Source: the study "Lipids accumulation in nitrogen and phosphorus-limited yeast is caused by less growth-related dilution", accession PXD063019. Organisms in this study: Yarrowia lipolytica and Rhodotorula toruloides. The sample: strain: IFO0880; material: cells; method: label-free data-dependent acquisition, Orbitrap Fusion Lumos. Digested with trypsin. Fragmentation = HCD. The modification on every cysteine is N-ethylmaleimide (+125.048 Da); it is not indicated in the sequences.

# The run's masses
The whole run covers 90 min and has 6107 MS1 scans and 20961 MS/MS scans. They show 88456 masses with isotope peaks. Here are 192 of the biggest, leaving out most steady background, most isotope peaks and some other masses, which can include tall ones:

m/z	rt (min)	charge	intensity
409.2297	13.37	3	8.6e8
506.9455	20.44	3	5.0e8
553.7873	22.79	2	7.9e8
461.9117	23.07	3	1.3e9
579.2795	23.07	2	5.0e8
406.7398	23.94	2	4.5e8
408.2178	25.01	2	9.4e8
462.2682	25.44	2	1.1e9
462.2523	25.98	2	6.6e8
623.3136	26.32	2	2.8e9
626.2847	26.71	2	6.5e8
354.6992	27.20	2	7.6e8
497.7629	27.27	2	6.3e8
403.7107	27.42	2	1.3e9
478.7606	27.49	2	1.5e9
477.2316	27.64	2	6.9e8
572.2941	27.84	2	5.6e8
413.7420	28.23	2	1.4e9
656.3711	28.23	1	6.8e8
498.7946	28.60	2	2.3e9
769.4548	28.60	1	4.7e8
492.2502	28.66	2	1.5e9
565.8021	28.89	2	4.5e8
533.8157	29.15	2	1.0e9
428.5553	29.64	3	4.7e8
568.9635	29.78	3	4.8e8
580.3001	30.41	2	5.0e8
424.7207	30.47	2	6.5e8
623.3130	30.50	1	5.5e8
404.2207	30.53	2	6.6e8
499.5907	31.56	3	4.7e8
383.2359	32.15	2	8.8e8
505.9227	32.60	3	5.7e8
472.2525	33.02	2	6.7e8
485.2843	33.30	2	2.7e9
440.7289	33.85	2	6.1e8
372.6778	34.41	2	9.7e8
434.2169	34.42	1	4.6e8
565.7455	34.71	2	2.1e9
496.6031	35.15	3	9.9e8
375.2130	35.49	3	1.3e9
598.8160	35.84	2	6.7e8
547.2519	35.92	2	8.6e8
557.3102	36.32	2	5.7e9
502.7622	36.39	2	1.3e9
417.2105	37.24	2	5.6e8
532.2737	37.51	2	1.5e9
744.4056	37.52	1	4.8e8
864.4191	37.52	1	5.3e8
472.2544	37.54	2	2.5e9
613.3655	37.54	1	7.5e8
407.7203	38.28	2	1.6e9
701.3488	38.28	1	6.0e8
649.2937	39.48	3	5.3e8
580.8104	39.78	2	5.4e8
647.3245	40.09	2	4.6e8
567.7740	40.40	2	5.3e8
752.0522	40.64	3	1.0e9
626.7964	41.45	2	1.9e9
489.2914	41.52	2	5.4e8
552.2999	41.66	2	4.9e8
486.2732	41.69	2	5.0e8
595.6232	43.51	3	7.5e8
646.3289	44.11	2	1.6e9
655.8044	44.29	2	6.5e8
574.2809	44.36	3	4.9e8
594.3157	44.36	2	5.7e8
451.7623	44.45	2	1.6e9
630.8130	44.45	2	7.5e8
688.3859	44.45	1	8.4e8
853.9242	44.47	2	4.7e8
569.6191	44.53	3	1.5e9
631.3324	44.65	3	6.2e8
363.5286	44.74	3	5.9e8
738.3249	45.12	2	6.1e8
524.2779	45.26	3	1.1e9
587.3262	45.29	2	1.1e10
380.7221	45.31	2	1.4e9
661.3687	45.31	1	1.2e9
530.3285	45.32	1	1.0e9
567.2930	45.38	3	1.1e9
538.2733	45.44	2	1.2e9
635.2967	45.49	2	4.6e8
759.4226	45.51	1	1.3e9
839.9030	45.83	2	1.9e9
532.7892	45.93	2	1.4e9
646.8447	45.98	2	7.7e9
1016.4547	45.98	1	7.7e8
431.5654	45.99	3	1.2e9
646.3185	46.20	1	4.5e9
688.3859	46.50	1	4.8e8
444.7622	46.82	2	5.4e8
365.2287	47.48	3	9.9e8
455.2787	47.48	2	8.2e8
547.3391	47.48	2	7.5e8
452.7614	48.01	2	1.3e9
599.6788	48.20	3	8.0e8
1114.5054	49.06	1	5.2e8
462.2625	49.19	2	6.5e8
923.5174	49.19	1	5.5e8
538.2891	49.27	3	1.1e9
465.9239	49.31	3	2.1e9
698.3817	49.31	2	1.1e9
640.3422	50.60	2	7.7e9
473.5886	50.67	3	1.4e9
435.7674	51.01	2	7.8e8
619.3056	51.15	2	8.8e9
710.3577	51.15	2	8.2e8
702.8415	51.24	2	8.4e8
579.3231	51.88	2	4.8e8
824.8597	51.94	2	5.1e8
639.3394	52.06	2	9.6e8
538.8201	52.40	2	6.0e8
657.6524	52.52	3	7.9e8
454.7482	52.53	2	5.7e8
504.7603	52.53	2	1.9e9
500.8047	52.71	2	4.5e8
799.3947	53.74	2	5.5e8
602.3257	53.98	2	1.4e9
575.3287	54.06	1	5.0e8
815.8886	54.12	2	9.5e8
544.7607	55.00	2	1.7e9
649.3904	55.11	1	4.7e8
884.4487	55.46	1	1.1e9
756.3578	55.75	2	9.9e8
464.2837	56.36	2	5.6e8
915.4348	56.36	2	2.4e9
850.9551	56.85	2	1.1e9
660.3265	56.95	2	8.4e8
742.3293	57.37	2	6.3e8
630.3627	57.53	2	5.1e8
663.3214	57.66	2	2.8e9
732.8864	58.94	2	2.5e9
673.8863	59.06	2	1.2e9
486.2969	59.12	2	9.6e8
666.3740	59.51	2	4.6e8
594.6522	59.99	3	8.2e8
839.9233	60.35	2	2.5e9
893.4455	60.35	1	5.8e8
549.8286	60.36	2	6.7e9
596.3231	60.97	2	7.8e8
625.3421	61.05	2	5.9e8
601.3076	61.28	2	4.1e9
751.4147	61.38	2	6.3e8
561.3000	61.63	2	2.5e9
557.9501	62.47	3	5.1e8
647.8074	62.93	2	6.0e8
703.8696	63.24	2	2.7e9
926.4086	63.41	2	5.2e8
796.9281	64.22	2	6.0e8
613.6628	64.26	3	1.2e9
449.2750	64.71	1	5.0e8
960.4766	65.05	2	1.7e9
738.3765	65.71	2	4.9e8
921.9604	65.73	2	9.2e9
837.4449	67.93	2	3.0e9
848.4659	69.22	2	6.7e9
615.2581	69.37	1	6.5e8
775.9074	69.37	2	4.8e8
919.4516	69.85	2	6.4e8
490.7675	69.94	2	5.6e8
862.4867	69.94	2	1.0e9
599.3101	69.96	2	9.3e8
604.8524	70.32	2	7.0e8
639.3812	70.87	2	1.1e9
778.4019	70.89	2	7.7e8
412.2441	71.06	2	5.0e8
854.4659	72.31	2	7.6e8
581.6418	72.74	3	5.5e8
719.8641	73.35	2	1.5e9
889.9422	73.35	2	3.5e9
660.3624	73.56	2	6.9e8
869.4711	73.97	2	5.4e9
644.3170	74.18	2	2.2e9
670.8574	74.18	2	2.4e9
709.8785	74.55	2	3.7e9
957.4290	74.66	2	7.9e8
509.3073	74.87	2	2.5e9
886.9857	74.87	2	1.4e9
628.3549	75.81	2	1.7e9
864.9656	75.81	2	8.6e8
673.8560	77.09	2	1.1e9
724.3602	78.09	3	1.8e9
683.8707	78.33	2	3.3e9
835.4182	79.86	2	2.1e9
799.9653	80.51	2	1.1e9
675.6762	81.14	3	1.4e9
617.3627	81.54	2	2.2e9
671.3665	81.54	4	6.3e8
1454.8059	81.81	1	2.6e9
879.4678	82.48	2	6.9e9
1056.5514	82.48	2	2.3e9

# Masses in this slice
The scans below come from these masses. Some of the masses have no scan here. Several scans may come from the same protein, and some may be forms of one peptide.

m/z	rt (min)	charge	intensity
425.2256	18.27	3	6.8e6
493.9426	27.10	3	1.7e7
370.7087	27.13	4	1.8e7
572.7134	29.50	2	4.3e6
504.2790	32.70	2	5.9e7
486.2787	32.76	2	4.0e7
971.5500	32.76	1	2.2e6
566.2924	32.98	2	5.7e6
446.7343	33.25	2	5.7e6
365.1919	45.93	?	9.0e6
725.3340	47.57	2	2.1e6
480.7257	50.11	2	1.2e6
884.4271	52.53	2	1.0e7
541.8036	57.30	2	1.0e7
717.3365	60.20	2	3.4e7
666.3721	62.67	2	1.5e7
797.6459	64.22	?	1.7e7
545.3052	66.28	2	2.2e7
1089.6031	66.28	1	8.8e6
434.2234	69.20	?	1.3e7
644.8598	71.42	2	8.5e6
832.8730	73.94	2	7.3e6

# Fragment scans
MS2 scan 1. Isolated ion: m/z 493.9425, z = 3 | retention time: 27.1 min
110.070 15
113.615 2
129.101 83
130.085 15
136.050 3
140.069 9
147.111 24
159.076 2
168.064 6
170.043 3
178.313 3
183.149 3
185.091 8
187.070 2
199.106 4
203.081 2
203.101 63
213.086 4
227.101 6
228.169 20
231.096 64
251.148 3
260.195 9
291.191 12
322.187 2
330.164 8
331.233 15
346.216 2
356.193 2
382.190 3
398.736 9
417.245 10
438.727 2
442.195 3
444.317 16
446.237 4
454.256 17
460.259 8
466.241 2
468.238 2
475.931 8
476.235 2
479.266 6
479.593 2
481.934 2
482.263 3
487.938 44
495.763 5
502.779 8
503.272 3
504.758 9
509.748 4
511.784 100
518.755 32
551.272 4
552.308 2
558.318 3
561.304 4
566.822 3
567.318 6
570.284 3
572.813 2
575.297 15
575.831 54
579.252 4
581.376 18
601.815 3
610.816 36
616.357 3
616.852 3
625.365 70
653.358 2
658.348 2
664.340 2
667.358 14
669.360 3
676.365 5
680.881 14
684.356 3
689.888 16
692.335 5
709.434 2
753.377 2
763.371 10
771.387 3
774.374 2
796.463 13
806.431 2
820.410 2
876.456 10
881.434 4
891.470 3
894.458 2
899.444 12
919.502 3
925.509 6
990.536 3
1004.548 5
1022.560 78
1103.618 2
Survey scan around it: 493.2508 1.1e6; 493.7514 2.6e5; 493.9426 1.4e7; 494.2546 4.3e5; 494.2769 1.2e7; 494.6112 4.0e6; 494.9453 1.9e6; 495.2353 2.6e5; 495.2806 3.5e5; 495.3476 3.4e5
Possible peptides:
- TEVKPESQHIALK (very high, 99%)
Source protein: RHTO0S01e06172g1_1 (RHTO0S_01e06172g, A0A061ADX9)
Peak annotations: 110.07 = imm H, 129.10 = y1-H2O+, 130.09 = y1-NH3+, 147.11 = y1+, 199.11 = PE-CO internal, 203.10 = a2+, 213.09 = b2-H2O+, 227.10 = PE internal, 228.17 = VK internal, 231.10 = b2+, 251.15 = HI internal, 260.20 = y2+, 291.19 = y5++, 322.19 = HIA internal, 330.16 = b3+, 331.23 = y3+, 398.74 = y7++, 417.25 = y11+++, 442.20 = PESQ internal, 444.32 = y4+, 454.26 = y8-H2O++, 460.26 = y12+++, 466.24 = SQHI internal, 487.94 = p-H2O+++, 502.78 = y9-H2O++, 503.27 = y9-NH3++, 509.75 = b9-H2O++, 511.78 = y9++, 518.76 = b9++, 566.82 = y10-H2O++, 567.32 = y10-NH3++, 575.30 = b10++, 575.83 = y10++, 579.25 = PESQH internal, 581.38 = y5+, 601.82 = b11-H2O++, 610.82 = b11++, 616.36 = y11-H2O++, 616.85 = y11-NH3++, 625.37 = y11++, 658.35 = b12-H2O++, 667.36 = b12++, 680.88 = y12-H2O++, 684.36 = b6+, 689.89 = y12++, 692.34 = PESQHI internal, 709.43 = y6+, 753.38 = b7-H2O+, 771.39 = b7+, 796.46 = y7+, 881.43 = b8-H2O+, 899.44 = b8+, 925.51 = y8+, 1004.55 = y9-H2O+, 1022.56 = y9+

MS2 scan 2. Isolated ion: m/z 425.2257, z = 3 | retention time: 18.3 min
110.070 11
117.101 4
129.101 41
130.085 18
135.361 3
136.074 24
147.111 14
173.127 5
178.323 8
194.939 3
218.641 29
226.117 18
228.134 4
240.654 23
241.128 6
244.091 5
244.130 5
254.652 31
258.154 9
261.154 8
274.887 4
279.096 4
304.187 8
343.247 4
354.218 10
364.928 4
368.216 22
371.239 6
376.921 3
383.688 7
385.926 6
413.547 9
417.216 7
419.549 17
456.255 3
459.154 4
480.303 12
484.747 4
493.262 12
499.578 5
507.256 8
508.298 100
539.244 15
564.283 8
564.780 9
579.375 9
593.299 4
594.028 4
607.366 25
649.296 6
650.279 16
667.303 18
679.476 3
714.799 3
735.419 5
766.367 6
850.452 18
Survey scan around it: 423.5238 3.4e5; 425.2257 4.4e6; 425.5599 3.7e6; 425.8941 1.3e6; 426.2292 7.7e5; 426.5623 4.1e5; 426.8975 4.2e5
Possible peptides:
- TRIHVQDYNK (very high, 99%)
Source protein: protein-histidine N-methyltransferase (FGENESH: predicted gene_7.324, A0A0K3CGI1)
Peak annotations: 110.07 = imm H, 129.10 = y1-H2O+, 130.09 = y1-NH3+, 136.07 = imm Y, 147.11 = y1+, 228.13 = VQ internal, 241.13 = b2-NH3+, 244.09 = QD internal, 244.13 = y2-NH3+, 254.65 = b4++, 258.15 = b2+, 261.15 = y2+, 279.10 = DY internal, 304.19 = b5++, 343.25 = a3+, 354.22 = b3-NH3+, 368.22 = b6++, 371.24 = b3+, 383.69 = y6++, 417.22 = b7-NH3++, 419.55 = p-NH3+++, 480.30 = a4+, 507.26 = b8++, 508.30 = b4+, 539.24 = y4+, 564.28 = b9++, 564.78 = b9++ 13C, 607.37 = b5+, 649.30 = y5-H2O+, 650.28 = y5-NH3+, 667.30 = y5+, 735.42 = b6+, 766.37 = y6+, 850.45 = b7+

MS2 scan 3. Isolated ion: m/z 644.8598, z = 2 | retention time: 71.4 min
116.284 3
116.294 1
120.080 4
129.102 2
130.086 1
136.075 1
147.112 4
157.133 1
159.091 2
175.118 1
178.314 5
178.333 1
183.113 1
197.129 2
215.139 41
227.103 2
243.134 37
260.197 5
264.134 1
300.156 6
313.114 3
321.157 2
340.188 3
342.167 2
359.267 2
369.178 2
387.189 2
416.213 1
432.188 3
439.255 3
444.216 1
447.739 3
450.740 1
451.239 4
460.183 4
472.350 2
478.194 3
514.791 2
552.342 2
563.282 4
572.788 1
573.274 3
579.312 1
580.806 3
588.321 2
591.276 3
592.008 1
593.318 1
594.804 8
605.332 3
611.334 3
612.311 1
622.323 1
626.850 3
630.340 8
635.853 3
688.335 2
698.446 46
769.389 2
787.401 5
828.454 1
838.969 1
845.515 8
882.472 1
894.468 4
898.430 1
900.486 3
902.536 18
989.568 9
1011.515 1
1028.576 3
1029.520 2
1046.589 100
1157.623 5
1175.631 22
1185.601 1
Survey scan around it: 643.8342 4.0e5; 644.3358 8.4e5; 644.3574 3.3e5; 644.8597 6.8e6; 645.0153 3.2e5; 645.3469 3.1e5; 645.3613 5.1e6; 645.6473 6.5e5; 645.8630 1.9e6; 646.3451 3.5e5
Possible peptides:
- IQ(deam)GSGFPELVIK (very high, 99%)
Source protein: RHTO0S01e06172g1_1 (RHTO0S_01e06172g, A0A061ADX9)
Peak annotations: 120.08 = imm F, 129.10 = y1-H2O+, 130.09 = y1-NH3+, 147.11 = y1+, 215.14 = a2+, 227.10 = PE internal, 243.13 = b2+, 260.20 = y2+, 300.16 = b3+, 340.19 = PEL internal, 359.27 = y3+, 369.18 = b4-H2O+, 387.19 = b4+, 439.26 = PELV internal, 472.35 = y4+, 514.79 = y10-H2O++, 552.34 = PELVI internal, 563.28 = a6+, 579.31 = y11-H2O++, 588.32 = y11++, 591.28 = b6+, 635.85 = p-H2O++, 688.34 = b7+, 698.45 = y6+, 845.52 = y7+, 902.54 = y8+, 989.57 = y9+, 1011.52 = b10-H2O+, 1028.58 = y10-H2O+, 1029.52 = b10+, 1046.59 = y10+, 1157.62 = y11-H2O+, 1175.63 = y11+

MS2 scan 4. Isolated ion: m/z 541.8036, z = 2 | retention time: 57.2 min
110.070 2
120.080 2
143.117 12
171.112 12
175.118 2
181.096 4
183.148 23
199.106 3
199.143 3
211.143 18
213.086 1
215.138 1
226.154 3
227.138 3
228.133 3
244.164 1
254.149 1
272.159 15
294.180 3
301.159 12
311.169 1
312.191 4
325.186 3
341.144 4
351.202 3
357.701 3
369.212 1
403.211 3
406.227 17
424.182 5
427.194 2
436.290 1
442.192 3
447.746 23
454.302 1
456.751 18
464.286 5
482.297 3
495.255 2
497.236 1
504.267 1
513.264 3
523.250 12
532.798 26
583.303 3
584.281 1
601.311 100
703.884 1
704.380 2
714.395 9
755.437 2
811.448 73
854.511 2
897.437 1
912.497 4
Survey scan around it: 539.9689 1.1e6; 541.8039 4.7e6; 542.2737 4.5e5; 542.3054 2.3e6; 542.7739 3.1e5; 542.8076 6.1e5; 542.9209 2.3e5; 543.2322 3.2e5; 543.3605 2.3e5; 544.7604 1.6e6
Possible peptides:
- GLTPIPTPMR (very high, 99%)
Source protein: Dolichyl-phosphate-mannose--protein mannosyltransferase (RHTO0S_16e03422g, A0A061BE31)
Peak annotations: 143.12 = a2+, 171.11 = b2+, 175.12 = y1+, 181.10 = TP-H2O internal, 183.15 = PI-CO internal, 199.11 = TP internal, 211.14 = PI internal, 215.14 = LT internal, 244.16 = a3+, 254.15 = b3-H2O+, 272.16 = b3+, 294.18 = LTP-H2O internal, 301.16 = y5++, 312.19 = LTP internal, 351.20 = b4-H2O+, 357.70 = y6++, 369.21 = b4+, 403.21 = y3+, 406.23 = y7++, 447.75 = y8-H2O++, 454.30 = a5+, 456.75 = y8++, 464.29 = b5-H2O+, 482.30 = b5+, 532.80 = p-H2O++, 583.30 = y5-H2O+, 584.28 = y5-NH3+, 601.31 = y5+, 714.40 = y6+, 811.45 = y7+, 912.50 = y8+

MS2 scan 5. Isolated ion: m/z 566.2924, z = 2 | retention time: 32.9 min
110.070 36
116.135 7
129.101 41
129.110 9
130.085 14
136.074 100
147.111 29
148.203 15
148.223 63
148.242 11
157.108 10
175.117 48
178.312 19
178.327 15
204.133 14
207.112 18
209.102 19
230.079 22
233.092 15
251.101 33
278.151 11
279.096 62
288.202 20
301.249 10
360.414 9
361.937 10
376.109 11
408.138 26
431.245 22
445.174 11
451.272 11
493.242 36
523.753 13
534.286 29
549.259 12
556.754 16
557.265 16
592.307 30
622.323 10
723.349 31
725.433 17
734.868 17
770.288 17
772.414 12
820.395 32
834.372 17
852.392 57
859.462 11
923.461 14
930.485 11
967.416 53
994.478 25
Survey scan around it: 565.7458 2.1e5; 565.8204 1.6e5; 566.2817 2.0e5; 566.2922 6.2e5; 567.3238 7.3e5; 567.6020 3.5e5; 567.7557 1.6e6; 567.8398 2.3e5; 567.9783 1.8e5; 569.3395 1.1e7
Possible peptides: unknown

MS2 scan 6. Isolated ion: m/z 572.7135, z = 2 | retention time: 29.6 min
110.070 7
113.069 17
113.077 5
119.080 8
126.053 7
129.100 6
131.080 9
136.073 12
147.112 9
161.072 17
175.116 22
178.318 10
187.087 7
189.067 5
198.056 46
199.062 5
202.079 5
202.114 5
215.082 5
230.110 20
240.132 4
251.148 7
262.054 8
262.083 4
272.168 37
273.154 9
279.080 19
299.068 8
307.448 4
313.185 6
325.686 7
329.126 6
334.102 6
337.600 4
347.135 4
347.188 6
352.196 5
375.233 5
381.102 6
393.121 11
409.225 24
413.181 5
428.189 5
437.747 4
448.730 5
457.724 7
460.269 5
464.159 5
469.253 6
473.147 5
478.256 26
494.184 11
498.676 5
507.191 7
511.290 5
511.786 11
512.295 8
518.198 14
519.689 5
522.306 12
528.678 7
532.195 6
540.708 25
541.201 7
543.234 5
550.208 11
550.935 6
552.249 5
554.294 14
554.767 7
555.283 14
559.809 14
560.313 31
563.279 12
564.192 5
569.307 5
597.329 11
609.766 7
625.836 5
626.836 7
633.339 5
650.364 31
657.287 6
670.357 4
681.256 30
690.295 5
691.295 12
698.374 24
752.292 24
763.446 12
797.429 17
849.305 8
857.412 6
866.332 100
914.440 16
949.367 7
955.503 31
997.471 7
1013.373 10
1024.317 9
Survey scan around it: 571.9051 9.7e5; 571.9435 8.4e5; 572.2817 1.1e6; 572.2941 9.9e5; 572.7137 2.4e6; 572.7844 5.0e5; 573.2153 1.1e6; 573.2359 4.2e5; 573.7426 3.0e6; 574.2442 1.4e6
Possible peptides:
- MM(ox)NAYCDR (high, 95%)
Source protein: RHTO0S01e06172g1_1 (RHTO0S_01e06172g, A0A061ADX9)
Peak annotations: 136.07 = imm Y, 175.12 = y1+, 215.08 = b2-CH4SO+, 279.08 = b2+, 329.13 = b3-CH4SO+, 393.12 = b3+, 464.16 = b4+, 498.68 = y7-NH3++, 507.19 = y7++, 518.20 = y3+, 540.71 = p-CH4SO++, 564.19 = p-NH3++, 681.26 = y4+, 752.29 = y5+, 849.31 = y6-NH3+, 866.33 = y6+, 949.37 = y7-CH4SO+, 1013.37 = y7+

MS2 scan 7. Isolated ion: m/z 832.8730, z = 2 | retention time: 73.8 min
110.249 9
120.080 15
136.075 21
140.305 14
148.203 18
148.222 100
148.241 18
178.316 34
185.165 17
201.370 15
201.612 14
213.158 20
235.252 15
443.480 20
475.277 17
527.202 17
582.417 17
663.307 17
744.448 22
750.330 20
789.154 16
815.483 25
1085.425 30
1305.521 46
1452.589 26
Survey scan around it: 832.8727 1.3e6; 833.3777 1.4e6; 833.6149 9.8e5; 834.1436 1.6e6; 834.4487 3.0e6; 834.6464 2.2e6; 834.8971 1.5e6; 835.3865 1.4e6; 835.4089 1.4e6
Possible peptides:
- VLFGYGDYSYPCR (high, 90%)
Source protein: Chitin synthase export chaperone (Rt10032_c18g6014, A0A511KNQ8)
Peak annotations: 120.08 = imm F, 136.08 = imm Y, 185.17 = a2+, 213.16 = b2+, 750.33 = y5+, 1085.43 = y8+, 1305.52 = y10+, 1452.59 = y11+

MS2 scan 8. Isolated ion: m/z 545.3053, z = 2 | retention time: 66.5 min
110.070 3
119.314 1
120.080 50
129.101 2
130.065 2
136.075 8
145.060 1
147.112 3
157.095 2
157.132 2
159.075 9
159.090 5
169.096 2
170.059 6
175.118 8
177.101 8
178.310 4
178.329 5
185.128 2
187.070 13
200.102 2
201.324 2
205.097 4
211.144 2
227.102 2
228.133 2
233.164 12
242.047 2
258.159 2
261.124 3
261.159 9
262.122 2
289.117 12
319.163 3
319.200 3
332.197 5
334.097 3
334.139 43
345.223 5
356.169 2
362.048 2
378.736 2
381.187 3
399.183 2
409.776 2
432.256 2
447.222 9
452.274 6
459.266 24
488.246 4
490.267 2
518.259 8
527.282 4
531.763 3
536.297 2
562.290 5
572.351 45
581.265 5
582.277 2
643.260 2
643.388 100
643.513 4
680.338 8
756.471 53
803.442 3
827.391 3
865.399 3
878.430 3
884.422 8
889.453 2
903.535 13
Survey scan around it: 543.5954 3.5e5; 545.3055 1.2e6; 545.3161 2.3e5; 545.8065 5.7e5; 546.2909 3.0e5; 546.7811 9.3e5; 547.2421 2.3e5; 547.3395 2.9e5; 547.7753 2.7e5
Possible peptides:
- DAFLAINAVR (very high, 99%)
Source protein: Cleavage and polyadenylation specificity factor subunit 2 (Rt10032_c10g4246, A0A511KIM6)
Peak annotations: 120.08 = imm F, 157.13 = LA-CO internal, 159.08 = a2+, 175.12 = y1+, 185.13 = LA internal, 187.07 = b2+, 228.13 = IN internal, 233.16 = FL-CO internal, 261.16 = FL internal, 332.20 = AFL internal, 334.14 = b3+, 345.22 = y3+, 378.74 = y7++, 447.22 = b4+, 452.27 = y8++, 459.27 = y4+, 490.27 = a5+, 518.26 = b5+, 536.30 = p-H2O++, 572.35 = y5+, 643.39 = y6+, 756.47 = y7+, 903.54 = y8+

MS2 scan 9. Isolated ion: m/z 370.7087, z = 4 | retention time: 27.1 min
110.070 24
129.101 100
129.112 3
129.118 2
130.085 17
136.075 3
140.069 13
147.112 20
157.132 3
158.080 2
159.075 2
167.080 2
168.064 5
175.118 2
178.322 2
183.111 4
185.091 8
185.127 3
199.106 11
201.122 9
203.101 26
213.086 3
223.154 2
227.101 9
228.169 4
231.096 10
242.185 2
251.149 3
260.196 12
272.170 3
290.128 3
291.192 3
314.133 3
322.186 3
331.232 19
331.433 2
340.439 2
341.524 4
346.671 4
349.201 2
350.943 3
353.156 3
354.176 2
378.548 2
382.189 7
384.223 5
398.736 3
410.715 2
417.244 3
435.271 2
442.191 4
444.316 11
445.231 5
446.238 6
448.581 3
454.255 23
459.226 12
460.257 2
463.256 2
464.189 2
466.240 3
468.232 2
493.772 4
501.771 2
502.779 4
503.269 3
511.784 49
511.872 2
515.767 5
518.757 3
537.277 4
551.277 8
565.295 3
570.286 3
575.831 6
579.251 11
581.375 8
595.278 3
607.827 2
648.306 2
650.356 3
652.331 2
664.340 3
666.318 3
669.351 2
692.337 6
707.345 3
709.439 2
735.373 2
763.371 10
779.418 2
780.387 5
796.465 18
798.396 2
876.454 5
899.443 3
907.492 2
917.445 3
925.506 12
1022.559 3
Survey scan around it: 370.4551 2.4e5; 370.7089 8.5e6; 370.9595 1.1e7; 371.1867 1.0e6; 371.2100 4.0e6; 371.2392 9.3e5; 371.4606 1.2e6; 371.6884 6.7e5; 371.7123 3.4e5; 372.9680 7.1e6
The same neutral mass as scan 1, in a different charge state and at about the same time. Shared peaks include scan 1's y7+, y7++, y8+, y9+, y9++, y10++, y11+++ and y12+++.
Possible peptides:
- TEVKPESQHIALK (very high, 99%)
Source protein: RHTO0S01e06172g1_1 (RHTO0S_01e06172g, A0A061ADX9)
Peak annotations: 110.07 = imm H, 129.10 = y1-H2O+, 130.09 = y1-NH3+, 147.11 = y1+, 157.13 = IA-CO internal, 185.13 = IA internal, 199.11 = PE-CO internal, 203.10 = a2+, 213.09 = b2-H2O+, 223.15 = HI-CO internal, 227.10 = PE internal, 228.17 = VK internal, 231.10 = b2+, 242.19 = y2-H2O+, 251.15 = HI internal, 260.20 = y2+, 291.19 = y5++, 314.13 = PES internal, 322.19 = HIA internal, 331.23 = y3+, 341.52 = y9+++, 353.16 = SQH internal, 384.22 = y10+++, 398.74 = y7++, 417.24 = y11+++, 435.27 = HIAL internal, 442.19 = PESQ internal, 444.32 = y4+, 454.26 = y8-H2O++, 460.26 = y12+++, 463.26 = y8++, 466.24 = SQHI internal, 502.78 = y9-H2O++, 503.27 = y9-NH3++, 511.78 = y9++, 518.76 = b9++, 575.83 = y10++, 579.25 = PESQH internal, 581.38 = y5+, 692.34 = PESQHI internal, 709.44 = y6+, 796.47 = y7+, 899.44 = b8+, 907.49 = y8-H2O+, 925.51 = y8+, 1022.56 = y9+

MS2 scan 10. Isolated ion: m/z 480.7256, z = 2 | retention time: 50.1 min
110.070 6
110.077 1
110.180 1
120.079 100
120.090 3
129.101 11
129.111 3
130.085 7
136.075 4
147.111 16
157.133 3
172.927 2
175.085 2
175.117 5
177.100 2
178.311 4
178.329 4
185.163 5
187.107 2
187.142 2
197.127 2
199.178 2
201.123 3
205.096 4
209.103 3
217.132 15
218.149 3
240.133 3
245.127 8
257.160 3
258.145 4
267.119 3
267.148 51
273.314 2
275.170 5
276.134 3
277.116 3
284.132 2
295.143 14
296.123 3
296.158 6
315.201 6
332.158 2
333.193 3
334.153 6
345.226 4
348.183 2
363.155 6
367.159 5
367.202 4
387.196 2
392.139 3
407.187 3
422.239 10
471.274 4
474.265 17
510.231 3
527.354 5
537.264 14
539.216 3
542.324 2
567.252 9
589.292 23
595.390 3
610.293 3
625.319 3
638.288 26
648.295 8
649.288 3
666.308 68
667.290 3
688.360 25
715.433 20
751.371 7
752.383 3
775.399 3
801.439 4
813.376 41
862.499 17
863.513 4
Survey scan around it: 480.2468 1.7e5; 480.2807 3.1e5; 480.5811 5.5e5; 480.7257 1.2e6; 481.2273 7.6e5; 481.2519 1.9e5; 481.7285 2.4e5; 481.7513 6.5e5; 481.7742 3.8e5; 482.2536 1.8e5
Possible peptides:
- FFEDFQK (very high, 99%)
Source protein: Capsular related protein, Esterase, SGNH hydrolase-type domain containing (FGENESH: predicted gene_1.804, A0A0K3C7W3)
Peak annotations: 120.08 = imm F, 129.10 = y1-H2O+, 130.09 = y1-NH3+, 147.11 = y1+, 257.16 = y2-H2O+, 258.15 = y2-NH3+, 267.15 = a2+, 275.17 = y2+, 276.13 = FQ internal, 277.12 = FE internal, 295.14 = b2+, 407.19 = y6++, 422.24 = y3+, 537.26 = y4+, 539.22 = b4+, 648.30 = y5-H2O+, 666.31 = y5+, 813.38 = y6+

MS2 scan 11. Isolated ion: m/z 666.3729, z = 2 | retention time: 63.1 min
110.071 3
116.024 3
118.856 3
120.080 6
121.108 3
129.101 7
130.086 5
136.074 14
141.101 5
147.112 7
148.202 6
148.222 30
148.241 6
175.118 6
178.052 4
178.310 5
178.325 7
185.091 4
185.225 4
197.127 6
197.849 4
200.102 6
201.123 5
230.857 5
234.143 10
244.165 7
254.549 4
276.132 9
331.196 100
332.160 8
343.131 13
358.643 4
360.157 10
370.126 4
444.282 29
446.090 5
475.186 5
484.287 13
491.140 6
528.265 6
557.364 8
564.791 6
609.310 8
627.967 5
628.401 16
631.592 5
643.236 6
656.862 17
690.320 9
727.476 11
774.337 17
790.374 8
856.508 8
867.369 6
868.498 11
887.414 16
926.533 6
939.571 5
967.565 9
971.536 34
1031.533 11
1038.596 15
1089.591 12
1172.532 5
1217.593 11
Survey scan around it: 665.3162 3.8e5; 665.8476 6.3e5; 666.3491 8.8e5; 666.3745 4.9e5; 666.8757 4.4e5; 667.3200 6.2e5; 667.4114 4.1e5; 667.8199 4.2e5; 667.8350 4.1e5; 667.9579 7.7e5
Possible peptides: unassigned

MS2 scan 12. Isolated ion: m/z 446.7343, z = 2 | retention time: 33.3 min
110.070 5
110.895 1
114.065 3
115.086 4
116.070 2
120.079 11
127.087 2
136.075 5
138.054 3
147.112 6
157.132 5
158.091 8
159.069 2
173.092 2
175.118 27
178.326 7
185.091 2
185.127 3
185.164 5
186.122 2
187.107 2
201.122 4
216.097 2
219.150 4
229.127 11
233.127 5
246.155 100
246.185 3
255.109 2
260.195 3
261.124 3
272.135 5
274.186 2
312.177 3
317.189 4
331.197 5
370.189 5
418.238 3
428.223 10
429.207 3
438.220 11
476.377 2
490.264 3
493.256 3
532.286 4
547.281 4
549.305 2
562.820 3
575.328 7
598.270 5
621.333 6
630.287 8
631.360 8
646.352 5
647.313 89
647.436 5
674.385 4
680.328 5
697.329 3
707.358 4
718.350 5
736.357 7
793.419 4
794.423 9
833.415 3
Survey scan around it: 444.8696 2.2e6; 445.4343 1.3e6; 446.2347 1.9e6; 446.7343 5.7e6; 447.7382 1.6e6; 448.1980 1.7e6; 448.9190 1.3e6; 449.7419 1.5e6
Possible peptides:
- RDLFDAR (moderate, 65%)
Source protein: protein-histidine N-methyltransferase (FGENESH: predicted gene_7.324, A0A0K3CGI1), if the peptide is right
Peak annotations: 120.08 = imm F, 158.09 = y1-NH3+, 175.12 = y1+, 229.13 = y2-NH3+, 246.16 = y2+, 255.11 = b2-NH3+, 272.14 = b2+, 438.22 = p-NH3++, 532.29 = b4+, 621.33 = y5+, 630.29 = b5-NH3+, 647.31 = b5+, 718.35 = b6+, 736.36 = y6+

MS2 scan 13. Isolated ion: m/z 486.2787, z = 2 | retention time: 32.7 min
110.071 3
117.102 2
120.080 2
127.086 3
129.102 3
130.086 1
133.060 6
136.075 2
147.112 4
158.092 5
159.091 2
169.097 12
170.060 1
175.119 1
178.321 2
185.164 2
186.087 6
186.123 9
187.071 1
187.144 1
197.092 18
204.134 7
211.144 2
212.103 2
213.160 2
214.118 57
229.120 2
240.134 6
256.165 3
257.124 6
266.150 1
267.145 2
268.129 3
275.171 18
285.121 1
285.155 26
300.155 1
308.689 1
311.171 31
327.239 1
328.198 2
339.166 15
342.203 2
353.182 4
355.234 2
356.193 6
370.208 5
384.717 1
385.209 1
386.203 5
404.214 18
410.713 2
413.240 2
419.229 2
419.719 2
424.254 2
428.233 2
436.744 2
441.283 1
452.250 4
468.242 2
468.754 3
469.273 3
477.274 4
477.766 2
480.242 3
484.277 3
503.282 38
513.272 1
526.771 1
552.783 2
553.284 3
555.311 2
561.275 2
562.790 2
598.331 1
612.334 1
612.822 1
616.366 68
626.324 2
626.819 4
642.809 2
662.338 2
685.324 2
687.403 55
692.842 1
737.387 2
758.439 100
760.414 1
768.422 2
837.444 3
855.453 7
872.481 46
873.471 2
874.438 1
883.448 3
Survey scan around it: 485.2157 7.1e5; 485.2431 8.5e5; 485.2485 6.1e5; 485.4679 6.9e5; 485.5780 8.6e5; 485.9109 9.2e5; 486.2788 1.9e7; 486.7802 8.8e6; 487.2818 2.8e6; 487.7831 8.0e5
Possible peptides:
- VNAALVEAGK (very high, 99%)
Source protein: dipeptidyl-peptidase III (FGENESH: predicted gene_18.100, A0A0K3CRE9)
Peak annotations: 129.10 = y1-H2O+, 130.09 = y1-NH3+, 147.11 = y1+, 158.09 = NA-CO internal, 185.16 = LV-CO internal, 186.09 = NA internal, 186.12 = a2+, 197.09 = b2-NH3+, 204.13 = y2+, 213.16 = LV internal, 214.12 = b2+, 229.12 = VE internal, 256.17 = AAL internal, 257.12 = NAA internal, 267.15 = b3-H2O+, 268.13 = b3-NH3+, 275.17 = y3+, 285.16 = b3+, 300.16 = VEA internal, 308.69 = y6++, 328.20 = a4+, 339.17 = b4-NH3+, 342.20 = LVE internal, 355.23 = AALV internal, 356.19 = b4+, 370.21 = NAAL internal, 386.20 = y4-H2O+, 404.21 = y4+, 413.24 = ALVE internal, 428.23 = y9-NH3++, 436.74 = y9++, 441.28 = a5+, 452.25 = b5-NH3+, 469.27 = b5+, 477.27 = p-H2O++, 477.77 = p-NH3++, 503.28 = y5+, 616.37 = y6+, 687.40 = y7+, 758.44 = y8+, 768.42 = b8+, 855.45 = y9-NH3+, 872.48 = y9+

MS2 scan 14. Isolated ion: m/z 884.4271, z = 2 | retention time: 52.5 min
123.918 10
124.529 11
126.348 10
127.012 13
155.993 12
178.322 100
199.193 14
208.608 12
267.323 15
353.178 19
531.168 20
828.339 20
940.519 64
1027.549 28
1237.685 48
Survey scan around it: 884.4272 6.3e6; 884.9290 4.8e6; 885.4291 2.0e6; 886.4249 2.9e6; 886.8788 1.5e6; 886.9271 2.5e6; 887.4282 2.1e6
Possible peptides:
- GQDDDPLSPNNAQVLGK (low, 60%)
Source protein: Cleavage and polyadenylation specificity factor subunit 2 (Rt10032_c10g4246, A0A511KIM6), if the peptide is right
Peak annotations: 531.17 = b5+, 828.34 = b8+, 940.52 = y9+, 1027.55 = y10+, 1237.69 = y12+

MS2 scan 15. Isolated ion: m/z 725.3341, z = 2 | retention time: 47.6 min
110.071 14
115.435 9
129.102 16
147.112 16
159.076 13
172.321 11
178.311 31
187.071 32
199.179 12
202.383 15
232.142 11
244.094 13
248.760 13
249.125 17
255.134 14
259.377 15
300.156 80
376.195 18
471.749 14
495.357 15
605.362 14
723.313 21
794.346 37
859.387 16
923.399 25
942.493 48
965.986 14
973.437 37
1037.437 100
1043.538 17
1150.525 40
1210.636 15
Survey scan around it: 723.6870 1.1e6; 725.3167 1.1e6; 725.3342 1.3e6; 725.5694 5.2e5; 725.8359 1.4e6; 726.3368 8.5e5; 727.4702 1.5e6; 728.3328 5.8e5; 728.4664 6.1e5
Possible peptides:
- DALLNEAM(ox)EASGGR (very high, 99%)
Source protein: Cleavage and polyadenylation specificity factor subunit 2 (Rt10032_c10g4246, A0A511KIM6)
Peak annotations: 159.08 = a2+, 187.07 = b2+, 232.14 = y2+, 244.09 = NE internal, 300.16 = b3+, 376.20 = y4+, 723.31 = y7+, 794.35 = y8+, 923.40 = y9+, 973.44 = y10-CH4SO+, 1037.44 = y10+, 1150.53 = y11+

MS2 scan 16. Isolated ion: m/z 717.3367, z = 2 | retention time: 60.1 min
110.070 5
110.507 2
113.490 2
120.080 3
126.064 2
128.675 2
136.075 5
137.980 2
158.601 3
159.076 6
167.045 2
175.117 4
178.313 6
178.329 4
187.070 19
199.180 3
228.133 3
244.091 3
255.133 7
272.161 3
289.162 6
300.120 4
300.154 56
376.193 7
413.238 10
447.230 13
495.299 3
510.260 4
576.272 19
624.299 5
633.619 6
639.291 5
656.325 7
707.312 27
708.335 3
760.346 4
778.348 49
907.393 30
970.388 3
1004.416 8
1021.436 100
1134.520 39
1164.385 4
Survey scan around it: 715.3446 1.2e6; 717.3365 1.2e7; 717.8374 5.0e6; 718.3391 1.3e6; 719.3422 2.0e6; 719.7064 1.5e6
Against scan 15, the neutral mass is about 15.99 Da lighter. Shared peaks include that scan's b2+, b3+ and y4+. Moved by the same mass: that scan's y7+ to 707.31, y8+ to 778.35, y9+ to 907.39, y10+ to 1021.44, y11+ to 1134.52.
Possible peptides:
- DALLNEAMEASGGR (very high, 99%)
Source protein: Cleavage and polyadenylation specificity factor subunit 2 (Rt10032_c10g4246, A0A511KIM6)
Peak annotations: 159.08 = a2+, 175.12 = y1+, 187.07 = b2+, 228.13 = LN internal, 244.09 = NE internal, 272.16 = a3+, 289.16 = y3+, 300.15 = b3+, 376.19 = y4+, 413.24 = b4+, 447.23 = y5+, 510.26 = b5-NH3+, 576.27 = y6+, 624.30 = y12++, 639.29 = b6-NH3+, 656.33 = b6+, 707.31 = y7+, 708.34 = p-H2O++, 760.35 = y8-H2O+, 778.35 = y8+, 907.39 = y9+, 1004.42 = y10-NH3+, 1021.44 = y10+, 1134.52 = y11+

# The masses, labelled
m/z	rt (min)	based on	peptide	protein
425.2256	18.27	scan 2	TRIHVQDYNK	protein-histidine N-methyltransferase (A0A0K3CGI1)
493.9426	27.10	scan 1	TEVKPESQHIALK	RHTO0S01e06172g1_1 (A0A061ADX9)
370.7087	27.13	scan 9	TEVKPESQHIALK	RHTO0S01e06172g1_1 (A0A061ADX9)
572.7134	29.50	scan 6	MM(ox)NAYCDR	RHTO0S01e06172g1_1 (A0A061ADX9)
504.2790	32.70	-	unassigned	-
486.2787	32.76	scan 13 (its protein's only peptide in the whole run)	VNAALVEAGK	dipeptidyl-peptidase III (A0A0K3CRE9) (rests on one peptide)
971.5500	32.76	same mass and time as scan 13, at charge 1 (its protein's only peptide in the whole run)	VNAALVEAGK	dipeptidyl-peptidase III (A0A0K3CRE9) (rests on one peptide)
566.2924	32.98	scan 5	unassigned	-
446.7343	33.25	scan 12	RDLFDAR (uncertain)	protein-histidine N-methyltransferase (A0A0K3CGI1), if the peptide is right
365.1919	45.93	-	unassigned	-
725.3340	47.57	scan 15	DALLNEAM(ox)EASGGR	Cleavage and polyadenylation specificity factor subunit 2 (A0A511KIM6)
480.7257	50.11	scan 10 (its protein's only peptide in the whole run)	FFEDFQK	Capsular related protein, Esterase, SGNH hydrolase-type domain containing (A0A0K3C7W3) (rests on one peptide)
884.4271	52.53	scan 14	GQDDDPLSPNNAQVLGK (uncertain)	Cleavage and polyadenylation specificity factor subunit 2 (A0A511KIM6), if the peptide is right
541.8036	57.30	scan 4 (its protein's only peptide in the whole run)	GLTPIPTPMR	Dolichyl-phosphate-mannose--protein mannosyltransferase (A0A061BE31) (rests on one peptide)
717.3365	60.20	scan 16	DALLNEAMEASGGR	Cleavage and polyadenylation specificity factor subunit 2 (A0A511KIM6)
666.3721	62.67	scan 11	unassigned	-
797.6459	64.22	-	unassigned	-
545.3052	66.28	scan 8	DAFLAINAVR	Cleavage and polyadenylation specificity factor subunit 2 (A0A511KIM6)
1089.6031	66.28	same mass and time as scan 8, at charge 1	DAFLAINAVR	Cleavage and polyadenylation specificity factor subunit 2 (A0A511KIM6)
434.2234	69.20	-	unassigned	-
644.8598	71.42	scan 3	IQ(deam)GSGFPELVIK	RHTO0S01e06172g1_1 (A0A061ADX9)
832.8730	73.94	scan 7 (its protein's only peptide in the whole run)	VLFGYGDYSYPCR	Chitin synthase export chaperone (A0A511KNQ8) (rests on one peptide)

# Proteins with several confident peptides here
- Scans 1, 3, 6 and 9: 3 peptides of RHTO0S01e06172g1_1 (RHTO0S_01e06172g, A0A061ADX9). These scans cover residues 9-33 and 43-50 of its 102 residues.
- Scans 8, 15 and 16: 2 peptides of Cleavage and polyadenylation specificity factor subunit 2 (Rt10032_c10g4246, A0A511KIM6). These scans cover residues 224-233 and 964-977 of its 1013 residues. Scan 14 may belong here too.